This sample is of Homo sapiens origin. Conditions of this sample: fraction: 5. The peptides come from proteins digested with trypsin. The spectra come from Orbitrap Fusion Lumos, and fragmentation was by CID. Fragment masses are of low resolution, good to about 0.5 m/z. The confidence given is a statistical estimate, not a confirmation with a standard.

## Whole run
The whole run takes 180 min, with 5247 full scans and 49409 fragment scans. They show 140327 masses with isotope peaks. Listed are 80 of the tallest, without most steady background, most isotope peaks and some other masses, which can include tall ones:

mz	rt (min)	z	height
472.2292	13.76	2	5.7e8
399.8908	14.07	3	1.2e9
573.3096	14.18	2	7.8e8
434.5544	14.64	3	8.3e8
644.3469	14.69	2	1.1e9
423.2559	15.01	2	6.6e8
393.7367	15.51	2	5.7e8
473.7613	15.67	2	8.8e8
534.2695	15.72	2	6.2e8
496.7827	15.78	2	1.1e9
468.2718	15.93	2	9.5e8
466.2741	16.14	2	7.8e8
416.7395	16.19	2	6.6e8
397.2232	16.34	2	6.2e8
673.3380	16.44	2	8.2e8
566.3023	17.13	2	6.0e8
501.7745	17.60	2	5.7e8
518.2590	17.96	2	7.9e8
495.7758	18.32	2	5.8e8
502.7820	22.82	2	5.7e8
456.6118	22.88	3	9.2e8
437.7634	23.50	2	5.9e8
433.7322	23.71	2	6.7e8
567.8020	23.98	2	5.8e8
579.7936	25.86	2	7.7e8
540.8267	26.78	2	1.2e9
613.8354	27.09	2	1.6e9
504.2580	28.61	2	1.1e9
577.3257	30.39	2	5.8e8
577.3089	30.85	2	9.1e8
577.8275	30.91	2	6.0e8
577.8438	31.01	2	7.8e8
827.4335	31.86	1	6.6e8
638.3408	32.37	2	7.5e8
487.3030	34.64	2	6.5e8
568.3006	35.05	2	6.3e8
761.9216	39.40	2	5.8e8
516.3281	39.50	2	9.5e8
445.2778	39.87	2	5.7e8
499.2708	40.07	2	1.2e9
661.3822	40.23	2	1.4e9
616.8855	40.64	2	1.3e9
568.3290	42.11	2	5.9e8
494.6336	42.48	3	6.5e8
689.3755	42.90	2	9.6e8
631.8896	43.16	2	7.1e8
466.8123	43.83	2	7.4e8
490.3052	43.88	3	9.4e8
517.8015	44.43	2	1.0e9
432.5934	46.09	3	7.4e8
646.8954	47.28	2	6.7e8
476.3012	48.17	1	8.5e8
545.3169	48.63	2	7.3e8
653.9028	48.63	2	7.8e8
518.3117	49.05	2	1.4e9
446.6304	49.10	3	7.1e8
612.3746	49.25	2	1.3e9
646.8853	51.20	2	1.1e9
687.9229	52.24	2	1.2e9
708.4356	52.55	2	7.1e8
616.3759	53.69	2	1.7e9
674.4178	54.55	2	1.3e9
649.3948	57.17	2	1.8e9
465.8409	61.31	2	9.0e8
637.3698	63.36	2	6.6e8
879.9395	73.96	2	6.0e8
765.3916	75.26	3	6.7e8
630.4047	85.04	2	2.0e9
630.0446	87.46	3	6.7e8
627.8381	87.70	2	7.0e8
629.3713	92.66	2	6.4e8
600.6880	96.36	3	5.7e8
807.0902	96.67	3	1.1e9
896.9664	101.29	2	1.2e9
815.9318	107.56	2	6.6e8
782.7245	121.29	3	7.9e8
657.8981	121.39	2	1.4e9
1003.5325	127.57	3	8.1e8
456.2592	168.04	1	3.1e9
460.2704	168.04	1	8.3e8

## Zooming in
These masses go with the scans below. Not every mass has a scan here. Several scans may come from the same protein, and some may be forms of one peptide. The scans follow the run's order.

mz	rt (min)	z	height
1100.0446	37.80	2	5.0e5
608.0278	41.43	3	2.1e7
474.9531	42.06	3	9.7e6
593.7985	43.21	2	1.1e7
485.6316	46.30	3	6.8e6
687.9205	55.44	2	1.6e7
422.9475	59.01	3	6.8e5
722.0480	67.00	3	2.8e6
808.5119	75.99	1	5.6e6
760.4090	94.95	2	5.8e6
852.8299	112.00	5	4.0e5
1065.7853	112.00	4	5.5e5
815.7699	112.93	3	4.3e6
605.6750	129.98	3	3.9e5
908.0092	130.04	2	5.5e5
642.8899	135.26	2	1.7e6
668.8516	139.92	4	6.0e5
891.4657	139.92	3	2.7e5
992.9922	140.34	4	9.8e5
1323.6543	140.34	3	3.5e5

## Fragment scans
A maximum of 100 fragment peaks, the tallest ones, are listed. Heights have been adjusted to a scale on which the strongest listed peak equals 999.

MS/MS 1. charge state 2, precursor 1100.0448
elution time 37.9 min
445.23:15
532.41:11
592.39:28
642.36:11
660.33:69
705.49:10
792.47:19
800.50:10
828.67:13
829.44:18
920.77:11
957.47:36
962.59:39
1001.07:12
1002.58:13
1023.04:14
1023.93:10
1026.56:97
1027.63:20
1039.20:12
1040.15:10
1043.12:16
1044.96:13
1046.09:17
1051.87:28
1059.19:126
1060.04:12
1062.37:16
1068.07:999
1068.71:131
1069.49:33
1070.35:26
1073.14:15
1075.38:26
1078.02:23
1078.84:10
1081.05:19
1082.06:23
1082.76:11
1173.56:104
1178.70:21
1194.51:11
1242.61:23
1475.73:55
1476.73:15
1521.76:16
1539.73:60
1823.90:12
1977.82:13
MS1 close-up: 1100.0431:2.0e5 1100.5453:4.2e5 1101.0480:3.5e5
Match: [TMT6plex]-QSSQPAETDSM[Oxidation]SLSEK[TMT6plex] 99%
Source protein: Zinc finger C3HC-type protein 1 (ZC3HC1, Q86WB0)
Fragment matches: b2+ at 445.23, y3+ at 592.39, b4-H2O+ at 642.36, b4+ at 660.33, y5+ at 792.47, b7+ at 957.47, y7+ at 1026.56, y7+ isotope at 1027.63, b9+ at 1173.56, y12-H2O+ at 1521.76, y12+ at 1539.73

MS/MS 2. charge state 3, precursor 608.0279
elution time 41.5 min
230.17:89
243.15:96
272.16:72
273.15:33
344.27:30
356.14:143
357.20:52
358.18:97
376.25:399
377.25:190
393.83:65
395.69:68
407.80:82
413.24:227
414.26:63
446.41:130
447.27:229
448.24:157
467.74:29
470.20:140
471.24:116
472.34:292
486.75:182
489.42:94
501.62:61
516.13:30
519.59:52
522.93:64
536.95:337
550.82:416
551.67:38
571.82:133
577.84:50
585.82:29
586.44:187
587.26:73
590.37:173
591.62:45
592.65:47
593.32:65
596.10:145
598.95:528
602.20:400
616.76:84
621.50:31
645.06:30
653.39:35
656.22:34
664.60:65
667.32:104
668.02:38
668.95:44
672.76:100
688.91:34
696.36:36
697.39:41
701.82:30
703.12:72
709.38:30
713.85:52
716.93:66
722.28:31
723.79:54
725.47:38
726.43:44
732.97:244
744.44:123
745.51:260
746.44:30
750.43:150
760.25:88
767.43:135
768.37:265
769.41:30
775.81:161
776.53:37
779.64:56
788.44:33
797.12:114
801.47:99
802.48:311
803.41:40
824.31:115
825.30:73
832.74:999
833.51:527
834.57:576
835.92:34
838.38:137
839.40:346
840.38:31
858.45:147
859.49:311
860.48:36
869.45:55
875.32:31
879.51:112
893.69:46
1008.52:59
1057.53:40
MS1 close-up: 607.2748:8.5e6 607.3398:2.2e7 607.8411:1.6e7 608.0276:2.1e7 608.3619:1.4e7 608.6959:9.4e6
Match: [TMT6plex]-QK[TMT6plex]VEEC[Carbamidomethyl]TLK[TMT6plex] 99%
Source protein: Guanine nucleotide exchange factor VAV2 (VAV2, P52735)
Fragment matches: y1+ at 376.25, b3++ at 407.80, b4++ or y2-NH3+ at 472.34, y2+ at 489.42, b5++ at 536.95, y3+ at 590.37, precursor-H2O+++ at 602.20, b6++ at 616.76, b7++ at 667.32, y8++ at 732.97, y4+ at 750.43, y5+ at 879.51, y6+ at 1008.52

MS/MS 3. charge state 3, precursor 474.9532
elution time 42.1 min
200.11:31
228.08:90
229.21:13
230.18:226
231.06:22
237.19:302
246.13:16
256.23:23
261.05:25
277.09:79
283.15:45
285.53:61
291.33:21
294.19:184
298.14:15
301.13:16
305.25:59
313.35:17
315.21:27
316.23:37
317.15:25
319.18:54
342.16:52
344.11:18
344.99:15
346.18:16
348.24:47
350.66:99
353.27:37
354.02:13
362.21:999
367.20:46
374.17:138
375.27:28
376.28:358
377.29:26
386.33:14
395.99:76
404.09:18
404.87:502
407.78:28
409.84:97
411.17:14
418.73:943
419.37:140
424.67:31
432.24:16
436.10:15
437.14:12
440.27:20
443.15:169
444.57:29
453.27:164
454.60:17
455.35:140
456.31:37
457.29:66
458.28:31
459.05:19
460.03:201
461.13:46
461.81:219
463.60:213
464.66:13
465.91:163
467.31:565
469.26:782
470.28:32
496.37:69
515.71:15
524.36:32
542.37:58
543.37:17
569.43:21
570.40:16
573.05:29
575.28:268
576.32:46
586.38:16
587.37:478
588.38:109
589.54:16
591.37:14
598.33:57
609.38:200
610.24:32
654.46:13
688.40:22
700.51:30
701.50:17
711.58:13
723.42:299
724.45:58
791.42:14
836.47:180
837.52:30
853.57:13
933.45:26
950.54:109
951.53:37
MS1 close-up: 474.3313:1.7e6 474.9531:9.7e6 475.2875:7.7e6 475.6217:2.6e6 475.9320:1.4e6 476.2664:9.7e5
Match: [TMT6plex]-HELNINPK[TMT6plex] 99%
Source protein: Prolyl 3-hydroxylase 2 (P3H2, Q8IVL5)
Fragment matches: y2++ at 237.19, y3++ at 294.19, y4++ at 350.66, b4++ at 362.21, b1+ at 367.20, y1+ at 376.28, y1+ isotope at 377.29, y5++ at 407.78, b5-H2O++ at 409.84, b5++ at 418.73, y2-H2O+ at 455.35, precursor-H2O+++ at 469.26, b2+ at 496.37, b7++ at 524.36, y3+ at 587.37, y3+ isotope at 588.38, b3+ at 609.38, b3+ isotope at 610.24, y4+ at 700.51, y4+ isotope at 701.50, b4+ at 723.42, b4+ isotope at 724.45, b5+ at 836.47, b5+ isotope at 837.52, b6+ at 950.54, b6+ isotope at 951.53

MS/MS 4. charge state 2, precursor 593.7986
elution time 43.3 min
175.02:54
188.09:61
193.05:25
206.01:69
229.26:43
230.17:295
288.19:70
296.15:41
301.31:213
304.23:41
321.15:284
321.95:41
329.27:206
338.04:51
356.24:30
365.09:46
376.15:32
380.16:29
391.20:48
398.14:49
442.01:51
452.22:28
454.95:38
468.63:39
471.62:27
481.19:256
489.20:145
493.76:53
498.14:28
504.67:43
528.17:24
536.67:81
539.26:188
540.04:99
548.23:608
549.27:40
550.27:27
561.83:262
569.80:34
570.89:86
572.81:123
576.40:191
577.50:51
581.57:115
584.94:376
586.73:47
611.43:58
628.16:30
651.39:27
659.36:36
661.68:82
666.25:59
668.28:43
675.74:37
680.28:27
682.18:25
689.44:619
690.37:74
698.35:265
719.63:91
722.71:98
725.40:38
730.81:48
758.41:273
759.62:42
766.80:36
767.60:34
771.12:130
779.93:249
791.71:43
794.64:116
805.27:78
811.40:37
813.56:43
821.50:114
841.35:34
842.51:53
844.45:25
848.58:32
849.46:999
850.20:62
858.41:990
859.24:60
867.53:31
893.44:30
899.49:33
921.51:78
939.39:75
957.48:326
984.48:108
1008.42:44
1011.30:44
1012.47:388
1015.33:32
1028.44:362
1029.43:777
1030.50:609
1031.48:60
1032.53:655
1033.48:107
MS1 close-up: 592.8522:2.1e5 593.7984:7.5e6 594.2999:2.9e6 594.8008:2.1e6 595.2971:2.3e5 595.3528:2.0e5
Match: [TMT6plex]-VC[Carbamidomethyl]SLC[Carbamidomethyl]YR 99%
Source protein: Pleckstrin homology domain-containing family F member 1 (PLEKHF1, Q96S99)
Fragment matches: a1+ at 301.31, y2-NH3+ at 321.15, b1+ at 329.27, y3-NH3+ at 481.19, b2+ at 489.20, a3+ at 548.23, b3+ at 576.40, b3+ isotope at 577.50, precursor-H2O++ at 584.94, y4+ at 611.43, b4+ at 689.44, b4+ isotope at 690.37, y5+ at 698.35, a5+ at 821.50, y6-NH3+ at 841.35, b5+ at 849.46, y6+ at 858.41, y6+ isotope at 859.24, a6+ at 984.48, b6+ at 1012.47

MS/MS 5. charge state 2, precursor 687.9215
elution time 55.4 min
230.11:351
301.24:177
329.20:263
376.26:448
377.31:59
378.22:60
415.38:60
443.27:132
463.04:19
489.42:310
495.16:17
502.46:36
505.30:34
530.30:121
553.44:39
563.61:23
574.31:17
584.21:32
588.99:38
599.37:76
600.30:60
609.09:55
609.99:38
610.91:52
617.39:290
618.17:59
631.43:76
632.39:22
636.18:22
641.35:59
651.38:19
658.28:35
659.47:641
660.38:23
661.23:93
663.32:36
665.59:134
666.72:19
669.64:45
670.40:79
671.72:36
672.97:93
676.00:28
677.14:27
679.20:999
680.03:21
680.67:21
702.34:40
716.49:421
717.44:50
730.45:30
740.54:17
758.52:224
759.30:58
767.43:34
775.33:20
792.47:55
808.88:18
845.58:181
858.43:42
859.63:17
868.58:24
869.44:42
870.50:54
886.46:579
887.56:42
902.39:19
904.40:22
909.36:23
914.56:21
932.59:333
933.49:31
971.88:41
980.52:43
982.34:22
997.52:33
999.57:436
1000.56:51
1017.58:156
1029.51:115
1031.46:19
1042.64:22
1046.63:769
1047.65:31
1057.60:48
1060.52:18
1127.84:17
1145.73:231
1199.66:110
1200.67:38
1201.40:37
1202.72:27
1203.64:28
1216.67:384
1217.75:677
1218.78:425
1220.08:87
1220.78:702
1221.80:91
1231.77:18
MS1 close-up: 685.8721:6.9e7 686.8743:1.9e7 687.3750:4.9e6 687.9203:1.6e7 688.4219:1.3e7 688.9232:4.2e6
Match: [TMT6plex]-VNSEVQLK[TMT6plex] 99%
Source protein: Zinc finger protein 385A (ZNF385A, Q96PM9)
Fragment matches: a1+ at 301.24, b1+ at 329.20, y1+ at 376.26, y1+ isotope at 377.31, a2+ at 415.38, b2+ at 443.27, y2+ at 489.42, b3+ at 530.30, y3-H2O+ at 599.37, y3+ at 617.39, b4-H2O+ at 641.35, b4+ at 659.47, b4+ isotope at 660.38, precursor-H2O++ at 679.20, y4+ at 716.49, y4+ isotope at 717.44, a5+ at 730.45, b5+ at 758.52, y5+ at 845.58, b6-NH3+ at 869.44, b6+ at 886.46, b6+ isotope at 887.56, y6-H2O+ at 914.56, y6+ at 932.59, y6+ isotope at 933.49, b7+ at 999.57, b7+ isotope at 1000.56, y7-NH3+ at 1029.51, y7+ at 1046.63, y7+ isotope at 1047.65

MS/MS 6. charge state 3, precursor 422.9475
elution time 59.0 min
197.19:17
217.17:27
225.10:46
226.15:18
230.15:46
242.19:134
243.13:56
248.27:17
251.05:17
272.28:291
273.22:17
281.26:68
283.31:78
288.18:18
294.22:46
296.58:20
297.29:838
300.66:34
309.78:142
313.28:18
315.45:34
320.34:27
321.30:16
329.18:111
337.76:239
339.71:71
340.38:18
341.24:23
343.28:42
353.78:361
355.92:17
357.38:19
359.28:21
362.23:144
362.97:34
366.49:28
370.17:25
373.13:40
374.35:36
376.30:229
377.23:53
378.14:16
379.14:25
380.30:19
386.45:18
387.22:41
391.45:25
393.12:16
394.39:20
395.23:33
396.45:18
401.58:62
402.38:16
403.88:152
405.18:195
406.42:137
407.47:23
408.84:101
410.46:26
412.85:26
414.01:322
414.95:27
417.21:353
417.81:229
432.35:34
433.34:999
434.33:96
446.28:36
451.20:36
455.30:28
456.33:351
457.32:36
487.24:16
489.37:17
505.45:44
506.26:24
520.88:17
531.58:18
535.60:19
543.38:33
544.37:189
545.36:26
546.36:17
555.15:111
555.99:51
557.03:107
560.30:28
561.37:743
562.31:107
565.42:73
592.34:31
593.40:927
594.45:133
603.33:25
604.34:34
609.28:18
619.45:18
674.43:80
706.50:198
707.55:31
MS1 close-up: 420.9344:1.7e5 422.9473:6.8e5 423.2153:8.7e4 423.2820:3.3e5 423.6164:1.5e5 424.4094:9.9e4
Match: [TMT6plex]-LIHLQGK[TMT6plex] 99%
Source protein: Guanine nucleotide exchange factor VAV2 (VAV2, P52735)
Fragment matches: b3++ at 297.29, y4++ at 337.76, b1+ at 343.28, b4++ at 353.78, y1+ at 376.30, y1+ isotope at 377.23, b5-H2O++ at 408.84, precursor-H2O+++ at 417.21, b5++ at 417.81, y2+ at 433.34, y2+ isotope at 434.33, b2+ at 456.33, b2+ isotope at 457.32, y3-H2O+ at 543.38, y3-NH3+ at 544.37, y3-NH3+ isotope at 545.36, y3+ at 561.37, y3+ isotope at 562.31, a3+ at 565.42, b3+ at 593.40, b3+ isotope at 594.45, y4+ at 674.43, b4+ at 706.50, b4+ isotope at 707.55

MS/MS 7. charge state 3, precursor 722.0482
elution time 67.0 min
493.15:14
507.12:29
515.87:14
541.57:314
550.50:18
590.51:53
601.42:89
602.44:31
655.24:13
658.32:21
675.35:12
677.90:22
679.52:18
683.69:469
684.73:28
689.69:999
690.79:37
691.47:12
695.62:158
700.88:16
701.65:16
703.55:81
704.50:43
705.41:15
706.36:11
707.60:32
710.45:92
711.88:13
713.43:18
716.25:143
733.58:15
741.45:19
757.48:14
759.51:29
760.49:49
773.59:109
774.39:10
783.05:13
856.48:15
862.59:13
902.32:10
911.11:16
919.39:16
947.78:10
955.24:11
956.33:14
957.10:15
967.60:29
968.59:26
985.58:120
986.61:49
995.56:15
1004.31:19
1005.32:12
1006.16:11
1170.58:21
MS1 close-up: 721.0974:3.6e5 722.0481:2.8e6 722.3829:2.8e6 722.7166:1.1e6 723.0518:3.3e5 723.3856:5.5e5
Match: [TMT6plex]-NWGAVVRS[Phospho]PEGTPQK[TMT6plex] 98%
Source protein: Zinc finger C3HC-type protein 1 (ZC3HC1, Q86WB0)
Fragment matches: b7++ at 507.12, b8-H3PO4++ at 541.57, y3+ at 601.42, y3+ isotope at 602.44, b4+ at 658.32, precursor-H3PO4+++ at 689.69, y10-H2O++ at 695.62, b10++ at 703.55, precursor-H2O+++ at 716.25, y5+ at 759.51, b12-H2O++ at 773.59, y7-H2O+ at 967.60, y7+ at 985.58, y7+ isotope at 986.61

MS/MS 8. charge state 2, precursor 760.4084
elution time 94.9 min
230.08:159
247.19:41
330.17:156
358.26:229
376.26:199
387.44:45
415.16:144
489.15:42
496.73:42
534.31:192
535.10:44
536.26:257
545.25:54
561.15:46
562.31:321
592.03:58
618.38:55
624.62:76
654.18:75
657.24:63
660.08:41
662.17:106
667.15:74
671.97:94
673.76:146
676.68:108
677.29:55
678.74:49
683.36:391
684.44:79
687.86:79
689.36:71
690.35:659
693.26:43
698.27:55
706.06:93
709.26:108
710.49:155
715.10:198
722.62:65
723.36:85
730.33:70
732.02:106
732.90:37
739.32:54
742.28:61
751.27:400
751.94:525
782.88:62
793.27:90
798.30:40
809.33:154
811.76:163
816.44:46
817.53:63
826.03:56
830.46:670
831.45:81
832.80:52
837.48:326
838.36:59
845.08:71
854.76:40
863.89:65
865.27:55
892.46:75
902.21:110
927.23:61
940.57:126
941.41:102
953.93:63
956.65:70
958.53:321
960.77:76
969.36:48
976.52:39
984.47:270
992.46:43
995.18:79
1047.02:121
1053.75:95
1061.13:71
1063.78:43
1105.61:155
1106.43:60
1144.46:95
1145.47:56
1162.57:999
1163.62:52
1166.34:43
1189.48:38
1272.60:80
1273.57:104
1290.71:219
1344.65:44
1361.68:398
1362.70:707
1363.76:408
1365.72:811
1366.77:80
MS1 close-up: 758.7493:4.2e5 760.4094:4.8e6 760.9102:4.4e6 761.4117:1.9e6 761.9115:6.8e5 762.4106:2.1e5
Match: [TMT6plex]-QGFQFFC[Carbamidomethyl]K[TMT6plex] 99%
Source protein: Guanine nucleotide exchange factor VAV2 (VAV2, P52735)
Fragment matches: a1+ at 330.17, b1+ at 358.26, y1+ at 376.26, b2+ at 415.16, a3+ at 534.31, y2+ at 536.26, b3-NH3+ at 545.25, b3+ at 562.31, y3+ at 683.36, y3+ isotope at 684.44, b4+ at 690.35, precursor-H2O++ at 751.27, y4+ at 830.46, y4+ isotope at 831.45, b5+ at 837.48, b5+ isotope at 838.36, y5+ at 958.53, b6+ at 984.47, y6+ at 1105.61, y6+ isotope at 1106.43, b7+ at 1144.46, y7+ at 1162.57, y7+ isotope at 1163.62

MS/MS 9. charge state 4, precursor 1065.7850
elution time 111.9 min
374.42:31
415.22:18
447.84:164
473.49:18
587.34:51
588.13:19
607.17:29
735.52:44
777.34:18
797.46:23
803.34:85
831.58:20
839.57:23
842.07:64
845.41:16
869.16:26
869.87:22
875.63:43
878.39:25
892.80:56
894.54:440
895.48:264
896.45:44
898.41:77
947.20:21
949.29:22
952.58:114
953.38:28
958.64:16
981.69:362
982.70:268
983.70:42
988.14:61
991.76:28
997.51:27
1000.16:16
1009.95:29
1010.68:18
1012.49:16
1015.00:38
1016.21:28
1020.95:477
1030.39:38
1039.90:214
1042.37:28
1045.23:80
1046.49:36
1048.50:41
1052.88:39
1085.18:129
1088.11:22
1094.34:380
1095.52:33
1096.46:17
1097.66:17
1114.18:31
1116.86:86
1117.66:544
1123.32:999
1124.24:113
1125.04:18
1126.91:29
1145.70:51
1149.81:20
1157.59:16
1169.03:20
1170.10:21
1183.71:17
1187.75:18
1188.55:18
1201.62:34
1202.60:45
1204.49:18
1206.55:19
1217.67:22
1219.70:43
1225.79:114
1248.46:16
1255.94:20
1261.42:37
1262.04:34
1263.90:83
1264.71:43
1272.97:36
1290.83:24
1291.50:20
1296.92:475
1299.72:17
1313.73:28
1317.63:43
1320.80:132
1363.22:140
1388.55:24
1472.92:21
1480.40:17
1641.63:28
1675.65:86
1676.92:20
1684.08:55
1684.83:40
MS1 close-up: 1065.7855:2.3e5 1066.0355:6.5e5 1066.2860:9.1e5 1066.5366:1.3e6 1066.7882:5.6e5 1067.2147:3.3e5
Match: [TMT6plex]-ALIHAPPQRPQDDYSVLFEDTSYADGYSPPLNVAQR 99%
Source protein: SAGA-associated factor 29 (SGF29, Q96ES7)
Fragment matches: y8++ at 447.84, y5+ at 587.34, b5+ at 735.52, y7+ at 797.46, b19+++ at 803.34, y8+ at 894.54, y8+ isotope at 895.48, b23-H2O+++ at 952.58, y9+ at 981.69, y9+ isotope at 982.70, b25+++ at 1020.95, b26+++ at 1039.90, b27+++ at 1094.34, b28+++ at 1123.32, y11+ at 1201.62, y23++ at 1296.92, y35+++ at 1320.80, b24++ at 1472.92, b28-NH3++ at 1675.65, b28++ at 1684.08

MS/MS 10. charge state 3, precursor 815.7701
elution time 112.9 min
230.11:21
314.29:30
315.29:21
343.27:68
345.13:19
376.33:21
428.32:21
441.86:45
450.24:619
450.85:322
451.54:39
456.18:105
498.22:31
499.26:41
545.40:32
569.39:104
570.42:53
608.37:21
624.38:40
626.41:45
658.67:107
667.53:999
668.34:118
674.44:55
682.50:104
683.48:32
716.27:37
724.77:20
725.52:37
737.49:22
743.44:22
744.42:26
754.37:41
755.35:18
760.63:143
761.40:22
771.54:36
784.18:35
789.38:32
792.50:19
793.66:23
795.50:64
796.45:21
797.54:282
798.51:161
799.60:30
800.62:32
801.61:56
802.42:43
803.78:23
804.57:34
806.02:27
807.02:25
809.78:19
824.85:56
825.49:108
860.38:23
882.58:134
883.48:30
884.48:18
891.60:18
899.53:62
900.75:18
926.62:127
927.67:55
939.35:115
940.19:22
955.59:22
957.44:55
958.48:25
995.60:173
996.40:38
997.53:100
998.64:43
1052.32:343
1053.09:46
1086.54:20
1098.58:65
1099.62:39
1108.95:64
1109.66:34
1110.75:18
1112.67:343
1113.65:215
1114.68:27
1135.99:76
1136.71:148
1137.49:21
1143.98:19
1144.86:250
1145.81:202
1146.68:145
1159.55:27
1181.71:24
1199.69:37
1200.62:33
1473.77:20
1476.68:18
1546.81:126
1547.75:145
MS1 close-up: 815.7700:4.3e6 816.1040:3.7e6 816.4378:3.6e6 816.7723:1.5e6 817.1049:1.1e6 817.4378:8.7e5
Match: [TMT6plex]-IIILDEADSMTDGAQQALRR 99%
Source protein: Replication factor C subunit 2 (RFC2, P35250)
Fragment matches: b1+ at 343.27, a2+ at 428.32, y8++ at 450.24, b3+ at 569.39, y12++ at 667.53, b4+ at 682.50, b4+ isotope at 683.48, y14++ at 760.63, y6+ at 771.54, b5+ at 797.54, b5+ isotope at 798.51, y15++ at 824.85, y16++ at 882.58, y8+ at 899.53, b6+ at 926.62, b6+ isotope at 927.67, y17++ at 939.35, y18++ at 995.60, b7+ or y9-NH3+ at 997.53, y19++ at 1052.32, y10-NH3+ at 1098.58, y10-NH3+ isotope at 1099.62, b8+ at 1112.67, b8+ isotope at 1113.65, b9-H2O+ at 1181.71, b9+ at 1199.69, b9+ isotope at 1200.62, b12+ at 1546.81, b12+ isotope at 1547.75

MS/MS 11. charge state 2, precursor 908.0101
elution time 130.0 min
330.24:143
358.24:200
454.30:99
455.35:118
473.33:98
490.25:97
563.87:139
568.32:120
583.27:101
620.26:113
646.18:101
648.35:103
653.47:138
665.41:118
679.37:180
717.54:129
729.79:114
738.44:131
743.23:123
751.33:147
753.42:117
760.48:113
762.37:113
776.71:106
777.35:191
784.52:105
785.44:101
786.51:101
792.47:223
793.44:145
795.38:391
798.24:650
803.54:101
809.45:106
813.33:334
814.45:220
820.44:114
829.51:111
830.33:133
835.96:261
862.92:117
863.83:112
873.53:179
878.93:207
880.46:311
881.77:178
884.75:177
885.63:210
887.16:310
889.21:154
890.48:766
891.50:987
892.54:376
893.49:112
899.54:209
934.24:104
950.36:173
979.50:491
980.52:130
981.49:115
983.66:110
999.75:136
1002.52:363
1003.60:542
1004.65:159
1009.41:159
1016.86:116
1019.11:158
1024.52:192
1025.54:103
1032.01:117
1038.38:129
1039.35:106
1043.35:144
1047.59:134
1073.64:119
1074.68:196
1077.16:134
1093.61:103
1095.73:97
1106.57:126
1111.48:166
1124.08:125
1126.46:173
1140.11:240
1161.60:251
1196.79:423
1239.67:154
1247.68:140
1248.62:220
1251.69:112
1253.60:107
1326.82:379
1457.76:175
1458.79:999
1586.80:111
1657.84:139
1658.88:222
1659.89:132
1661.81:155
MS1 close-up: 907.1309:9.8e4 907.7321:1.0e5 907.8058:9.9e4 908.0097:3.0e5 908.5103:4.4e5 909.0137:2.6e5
Match: [TMT6plex]-GAPLSSAPILGGWFGR 90%
Source protein: NAD-dependent protein deacetylase sirtuin-7 (SIRT7, Q9NRC8)
Fragment matches: a2+ at 330.24, b2+ at 358.24, b3+ at 455.35, b4+ at 568.32, y6+ at 679.37, y7+ at 792.47, y7+ isotope at 793.44, b7-H2O+ at 795.38, b7+ at 813.33, b7+ isotope at 814.45, y9+ at 1002.52, y10+ at 1073.64, y12+ at 1247.68, y14+ at 1457.76

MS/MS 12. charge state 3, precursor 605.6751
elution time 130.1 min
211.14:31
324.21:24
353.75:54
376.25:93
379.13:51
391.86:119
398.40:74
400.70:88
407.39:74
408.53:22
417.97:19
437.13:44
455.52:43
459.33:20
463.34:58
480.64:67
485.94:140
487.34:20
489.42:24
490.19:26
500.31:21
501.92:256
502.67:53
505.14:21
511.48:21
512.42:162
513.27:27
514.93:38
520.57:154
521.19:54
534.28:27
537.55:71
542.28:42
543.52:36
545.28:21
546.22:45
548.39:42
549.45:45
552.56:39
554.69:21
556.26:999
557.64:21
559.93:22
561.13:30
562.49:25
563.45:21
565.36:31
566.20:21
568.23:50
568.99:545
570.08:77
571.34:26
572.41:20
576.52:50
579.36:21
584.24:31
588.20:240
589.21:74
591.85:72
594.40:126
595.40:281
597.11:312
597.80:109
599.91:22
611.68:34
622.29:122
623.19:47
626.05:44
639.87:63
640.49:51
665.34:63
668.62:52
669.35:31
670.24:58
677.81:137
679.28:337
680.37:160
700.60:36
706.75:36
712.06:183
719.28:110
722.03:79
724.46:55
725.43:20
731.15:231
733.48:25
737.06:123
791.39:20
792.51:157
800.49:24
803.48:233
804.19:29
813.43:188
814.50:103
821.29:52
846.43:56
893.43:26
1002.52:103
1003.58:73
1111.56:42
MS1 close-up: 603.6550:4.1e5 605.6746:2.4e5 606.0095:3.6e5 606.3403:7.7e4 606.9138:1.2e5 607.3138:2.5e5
Same neutral mass as scan 11, at another charge and at about the same time. Recurring here: that scan's b7+, y6+ and y9+.
Match: [TMT6plex]-GAPLSSAPILGGWFGR 90%
Source protein: NAD-dependent protein deacetylase sirtuin-7 (SIRT7, Q9NRC8)
Fragment matches: y3+ at 379.13, y9++ at 501.92, b9++ at 512.42, b10++ at 568.99, b11++ at 597.11, y5+ at 622.29, y5+ isotope at 623.19, y6+ at 679.28, y6+ isotope at 680.37, b13++ at 719.28, b14++ or y7+ at 792.51, b7+ at 813.43, b7+ isotope at 814.50, y9+ at 1002.52, y9+ isotope at 1003.58

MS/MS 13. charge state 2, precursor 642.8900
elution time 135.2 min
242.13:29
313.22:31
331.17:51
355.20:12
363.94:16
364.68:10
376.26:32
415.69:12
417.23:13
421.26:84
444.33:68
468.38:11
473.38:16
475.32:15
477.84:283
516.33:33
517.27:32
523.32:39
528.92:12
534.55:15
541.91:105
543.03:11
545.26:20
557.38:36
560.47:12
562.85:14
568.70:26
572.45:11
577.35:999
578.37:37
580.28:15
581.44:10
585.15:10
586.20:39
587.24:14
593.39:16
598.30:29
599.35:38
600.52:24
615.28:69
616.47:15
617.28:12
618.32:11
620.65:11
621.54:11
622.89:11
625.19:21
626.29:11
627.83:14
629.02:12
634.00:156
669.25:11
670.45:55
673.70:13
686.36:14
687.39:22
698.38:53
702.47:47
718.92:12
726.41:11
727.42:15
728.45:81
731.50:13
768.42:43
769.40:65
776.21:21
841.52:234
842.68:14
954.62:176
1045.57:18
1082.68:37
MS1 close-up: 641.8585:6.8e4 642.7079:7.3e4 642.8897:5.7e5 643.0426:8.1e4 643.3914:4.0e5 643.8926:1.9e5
Match: [TMT6plex]-NDGVLLLQAL 99%
Source protein: General vesicular transport factor p115 (USO1, O60763)
Fragment matches: y3-H2O+ at 313.22, y3+ at 331.17, y4+ at 444.33, b3+ at 516.33, y5+ at 557.38, b4-NH3+ at 598.30, b4+ at 615.28, b4+ isotope at 616.47, precursor-H2O++ at 634.00, y6+ at 670.45, b5+ at 728.45, y7+ at 769.40, b6+ at 841.52, b6+ isotope at 842.68, b7+ at 954.62, b8+ at 1082.68

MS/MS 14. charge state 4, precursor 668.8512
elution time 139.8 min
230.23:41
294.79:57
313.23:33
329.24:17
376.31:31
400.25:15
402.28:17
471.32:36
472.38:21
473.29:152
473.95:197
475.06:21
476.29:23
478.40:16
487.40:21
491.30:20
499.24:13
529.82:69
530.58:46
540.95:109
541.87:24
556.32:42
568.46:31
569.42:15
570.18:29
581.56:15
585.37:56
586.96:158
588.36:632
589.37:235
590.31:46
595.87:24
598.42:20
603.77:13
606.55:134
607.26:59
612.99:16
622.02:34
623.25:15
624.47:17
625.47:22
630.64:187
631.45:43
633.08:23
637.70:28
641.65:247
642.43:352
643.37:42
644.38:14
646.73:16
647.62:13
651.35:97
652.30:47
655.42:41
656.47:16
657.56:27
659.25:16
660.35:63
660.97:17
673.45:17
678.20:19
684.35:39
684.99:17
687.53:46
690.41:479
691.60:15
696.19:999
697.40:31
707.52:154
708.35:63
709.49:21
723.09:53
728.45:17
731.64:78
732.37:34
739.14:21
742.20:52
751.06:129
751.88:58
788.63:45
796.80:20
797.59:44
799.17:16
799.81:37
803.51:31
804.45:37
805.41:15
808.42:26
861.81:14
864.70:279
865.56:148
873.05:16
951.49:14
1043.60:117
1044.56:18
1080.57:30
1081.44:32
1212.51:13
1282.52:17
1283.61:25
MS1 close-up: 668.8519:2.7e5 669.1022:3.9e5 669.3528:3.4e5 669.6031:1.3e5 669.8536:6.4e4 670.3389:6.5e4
Match: [TMT6plex]-WMEQFEMAMSNIK[TMT6plex]PDK[TMT6plex] 99%
Source protein: Guanine nucleotide exchange factor VAV2 (VAV2, P52735)
Fragment matches: y1+ at 376.31, y2-H2O+ or y4++ at 473.29, b6++ at 540.95, y6++ at 586.96, y3+ at 588.36, y3+ isotope at 589.37, b7++ at 606.55, y7++ at 630.64, b8++ at 641.65, y8++ at 696.19, b9++ at 707.52, y9++ at 731.64, b10++ at 751.06, b4+ at 804.45, b4+ isotope at 805.41, b12++ at 864.70, b6+ at 1080.57

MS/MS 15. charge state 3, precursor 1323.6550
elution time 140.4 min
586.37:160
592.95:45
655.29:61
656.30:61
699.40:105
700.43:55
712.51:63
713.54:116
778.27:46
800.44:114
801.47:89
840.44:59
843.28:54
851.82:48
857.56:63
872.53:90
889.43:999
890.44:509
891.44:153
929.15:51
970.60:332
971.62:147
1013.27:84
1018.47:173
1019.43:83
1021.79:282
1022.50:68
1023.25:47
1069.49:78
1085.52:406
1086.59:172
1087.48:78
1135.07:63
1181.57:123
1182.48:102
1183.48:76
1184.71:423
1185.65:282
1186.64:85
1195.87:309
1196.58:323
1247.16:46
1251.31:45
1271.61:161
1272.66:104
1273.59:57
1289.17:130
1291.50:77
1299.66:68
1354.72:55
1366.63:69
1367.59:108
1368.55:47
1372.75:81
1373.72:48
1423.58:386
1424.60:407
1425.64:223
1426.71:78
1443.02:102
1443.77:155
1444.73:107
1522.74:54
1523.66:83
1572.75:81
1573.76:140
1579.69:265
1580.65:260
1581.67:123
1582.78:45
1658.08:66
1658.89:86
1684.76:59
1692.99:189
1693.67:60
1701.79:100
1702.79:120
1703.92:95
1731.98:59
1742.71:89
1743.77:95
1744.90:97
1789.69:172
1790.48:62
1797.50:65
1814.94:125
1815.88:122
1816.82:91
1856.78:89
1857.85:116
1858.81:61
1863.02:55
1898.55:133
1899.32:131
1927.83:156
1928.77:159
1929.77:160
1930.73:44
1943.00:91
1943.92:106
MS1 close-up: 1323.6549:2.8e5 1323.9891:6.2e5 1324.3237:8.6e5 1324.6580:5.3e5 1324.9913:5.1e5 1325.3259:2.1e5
Match: [TMT6plex]-IQDLTGLDVSTAEELQVANYGVGGQYEPHFDFAR 99%
Source protein: Prolyl 4-hydroxylase subunit alpha-1 (P4HA1, P13674)
Fragment matches: b3+ at 586.37, y5+ at 655.29, b4+ at 699.40, b4+ isotope at 700.43, y12++ at 712.51, b5+ at 800.44, b6-NH3+ at 840.44, b6+ at 857.56, y7+ at 889.43, y7+ isotope at 890.44, b7+ at 970.60, b7+ isotope at 971.62, y8+ at 1018.47, y8+ isotope at 1019.43, b17++ at 1021.79, b8+ at 1085.52, b8+ isotope at 1086.59, y9+ at 1181.57, y9+ isotope at 1182.48, b9+ at 1184.71, b9+ isotope at 1185.65, b20++ at 1195.87, b10+ at 1271.61, b10+ isotope at 1272.66, y10-H2O+ at 1291.50, b11-H2O+ at 1354.72, y11+ at 1366.63, b11+ at 1372.75, b11+ isotope at 1373.72, y12+ at 1423.58, y12+ isotope at 1424.60, y26++ at 1443.02, b12+ at 1443.77, b12+ isotope at 1444.73, y13+ at 1522.74, b13+ at 1572.75, y14+ at 1579.69, y14+ isotope at 1580.65, b29++ at 1658.08, b14-NH3+ at 1684.76, b14+ at 1701.79, b14+ isotope at 1702.79, y15+ at 1742.71, y15+ isotope at 1743.77, b15+ at 1814.94, b15+ isotope at 1815.88, y16+ at 1856.78, y16+ isotope at 1857.85, y17+ at 1927.83, y17+ isotope at 1928.77, b16+ at 1943.00, b16+ isotope at 1943.92

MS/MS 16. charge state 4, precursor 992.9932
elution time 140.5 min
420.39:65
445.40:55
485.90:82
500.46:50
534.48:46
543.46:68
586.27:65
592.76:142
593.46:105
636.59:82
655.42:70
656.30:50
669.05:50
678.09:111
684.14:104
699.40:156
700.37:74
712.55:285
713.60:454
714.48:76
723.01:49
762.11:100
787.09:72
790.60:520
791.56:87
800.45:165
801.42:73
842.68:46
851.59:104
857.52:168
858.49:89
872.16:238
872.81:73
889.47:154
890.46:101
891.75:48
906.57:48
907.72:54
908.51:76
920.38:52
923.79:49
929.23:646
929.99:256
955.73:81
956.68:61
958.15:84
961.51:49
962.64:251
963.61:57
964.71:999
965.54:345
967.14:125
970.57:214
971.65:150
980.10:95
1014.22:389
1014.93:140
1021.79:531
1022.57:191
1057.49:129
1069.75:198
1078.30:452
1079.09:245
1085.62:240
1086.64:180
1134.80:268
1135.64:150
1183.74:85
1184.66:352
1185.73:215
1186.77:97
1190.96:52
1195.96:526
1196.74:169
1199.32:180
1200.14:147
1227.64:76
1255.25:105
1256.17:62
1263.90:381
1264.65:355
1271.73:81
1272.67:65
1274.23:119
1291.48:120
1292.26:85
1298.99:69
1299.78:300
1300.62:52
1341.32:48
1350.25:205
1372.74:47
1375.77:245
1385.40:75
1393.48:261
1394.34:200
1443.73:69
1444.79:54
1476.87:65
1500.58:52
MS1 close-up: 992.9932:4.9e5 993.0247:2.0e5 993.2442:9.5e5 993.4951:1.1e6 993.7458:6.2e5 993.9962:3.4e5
The same neutral mass as scan 15, at another charge and at about the same time. The peaks in common include that scan's b9+, b10+, b11+, b12+, b17++, b20++, y7+ and y12++.
Match: [TMT6plex]-IQDLTGLDVSTAEELQVANYGVGGQYEPHFDFAR 99%
Source protein: Prolyl 4-hydroxylase subunit alpha-1 (P4HA1, P13674)
Fragment matches: y7++ at 445.40, b3+ at 586.27, b4+ at 699.40, b4+ isotope at 700.37, y12++ at 712.55, y13++ at 762.11, y14++ at 790.60, b5+ at 800.45, b5+ isotope at 801.42, b6+ at 857.52, b6+ isotope at 858.49, y7+ at 889.47, y7+ isotope at 890.46, y25+++ or y16++ at 929.23, y17++ at 964.71, b7+ at 970.57, b7+ isotope at 971.65, y18++ at 1014.22, b17++ at 1021.79, y19++ at 1078.30, b8+ at 1085.62, b8+ isotope at 1086.64, y20++ at 1134.80, b9+ at 1184.66, b9+ isotope at 1185.73, b20++ at 1195.96, y21++ at 1199.32, y22++ at 1263.90, b22-H2O++ at 1264.65, b10+ at 1271.73, b10+ isotope at 1272.67, y10-H2O+ at 1291.48, b11+ at 1372.74, y25++ at 1393.48, b12+ at 1443.73, b12+ isotope at 1444.79

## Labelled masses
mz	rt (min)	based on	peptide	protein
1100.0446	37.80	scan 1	[TMT6plex]-QSSQPAETDSM[Oxidation]SLSEK[TMT6plex]	ZC3HC1
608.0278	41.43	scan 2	[TMT6plex]-QK[TMT6plex]VEEC[Carbamidomethyl]TLK[TMT6plex]	VAV2
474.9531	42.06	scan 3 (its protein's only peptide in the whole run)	[TMT6plex]-HELNINPK[TMT6plex]	P3H2 (rests on one peptide)
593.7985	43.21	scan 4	[TMT6plex]-VC[Carbamidomethyl]SLC[Carbamidomethyl]YR	PLEKHF1
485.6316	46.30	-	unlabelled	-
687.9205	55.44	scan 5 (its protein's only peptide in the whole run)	[TMT6plex]-VNSEVQLK[TMT6plex]	ZNF385A (rests on one peptide)
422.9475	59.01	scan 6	[TMT6plex]-LIHLQGK[TMT6plex]	VAV2
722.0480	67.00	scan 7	[TMT6plex]-NWGAVVRS[Phospho]PEGTPQK[TMT6plex]	ZC3HC1
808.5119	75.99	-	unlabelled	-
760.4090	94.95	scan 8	[TMT6plex]-QGFQFFC[Carbamidomethyl]K[TMT6plex]	VAV2
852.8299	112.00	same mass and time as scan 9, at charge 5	[TMT6plex]-ALIHAPPQRPQDDYSVLFEDTSYADGYSPPLNVAQR	SGF29
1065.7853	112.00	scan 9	[TMT6plex]-ALIHAPPQRPQDDYSVLFEDTSYADGYSPPLNVAQR	SGF29
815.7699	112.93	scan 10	[TMT6plex]-IIILDEADSMTDGAQQALRR	RFC2
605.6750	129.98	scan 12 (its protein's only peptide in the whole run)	[TMT6plex]-GAPLSSAPILGGWFGR	SIRT7 (rests on one peptide)
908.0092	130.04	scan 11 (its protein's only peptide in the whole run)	[TMT6plex]-GAPLSSAPILGGWFGR	SIRT7 (rests on one peptide)
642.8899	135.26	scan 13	[TMT6plex]-NDGVLLLQAL	USO1
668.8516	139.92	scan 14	[TMT6plex]-WMEQFEMAMSNIK[TMT6plex]PDK[TMT6plex]	VAV2
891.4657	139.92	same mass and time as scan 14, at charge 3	[TMT6plex]-WMEQFEMAMSNIK[TMT6plex]PDK[TMT6plex]	VAV2
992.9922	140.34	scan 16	[TMT6plex]-IQDLTGLDVSTAEELQVANYGVGGQYEPHFDFAR	P4HA1
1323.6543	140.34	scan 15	[TMT6plex]-IQDLTGLDVSTAEELQVANYGVGGQYEPHFDFAR	P4HA1

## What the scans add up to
- Scans 1 and 7: 2 peptides of Zinc finger C3HC-type protein 1 (ZC3HC1, Q86WB0). These scans cover residues 17-31 and 470-485 of its 502 residues.
- Scans 2, 6, 8 and 14: 4 peptides of Guanine nucleotide exchange factor VAV2 (VAV2, P52735). These scans cover residues 309-317, 481-495 and 503-518 of its 878 residues.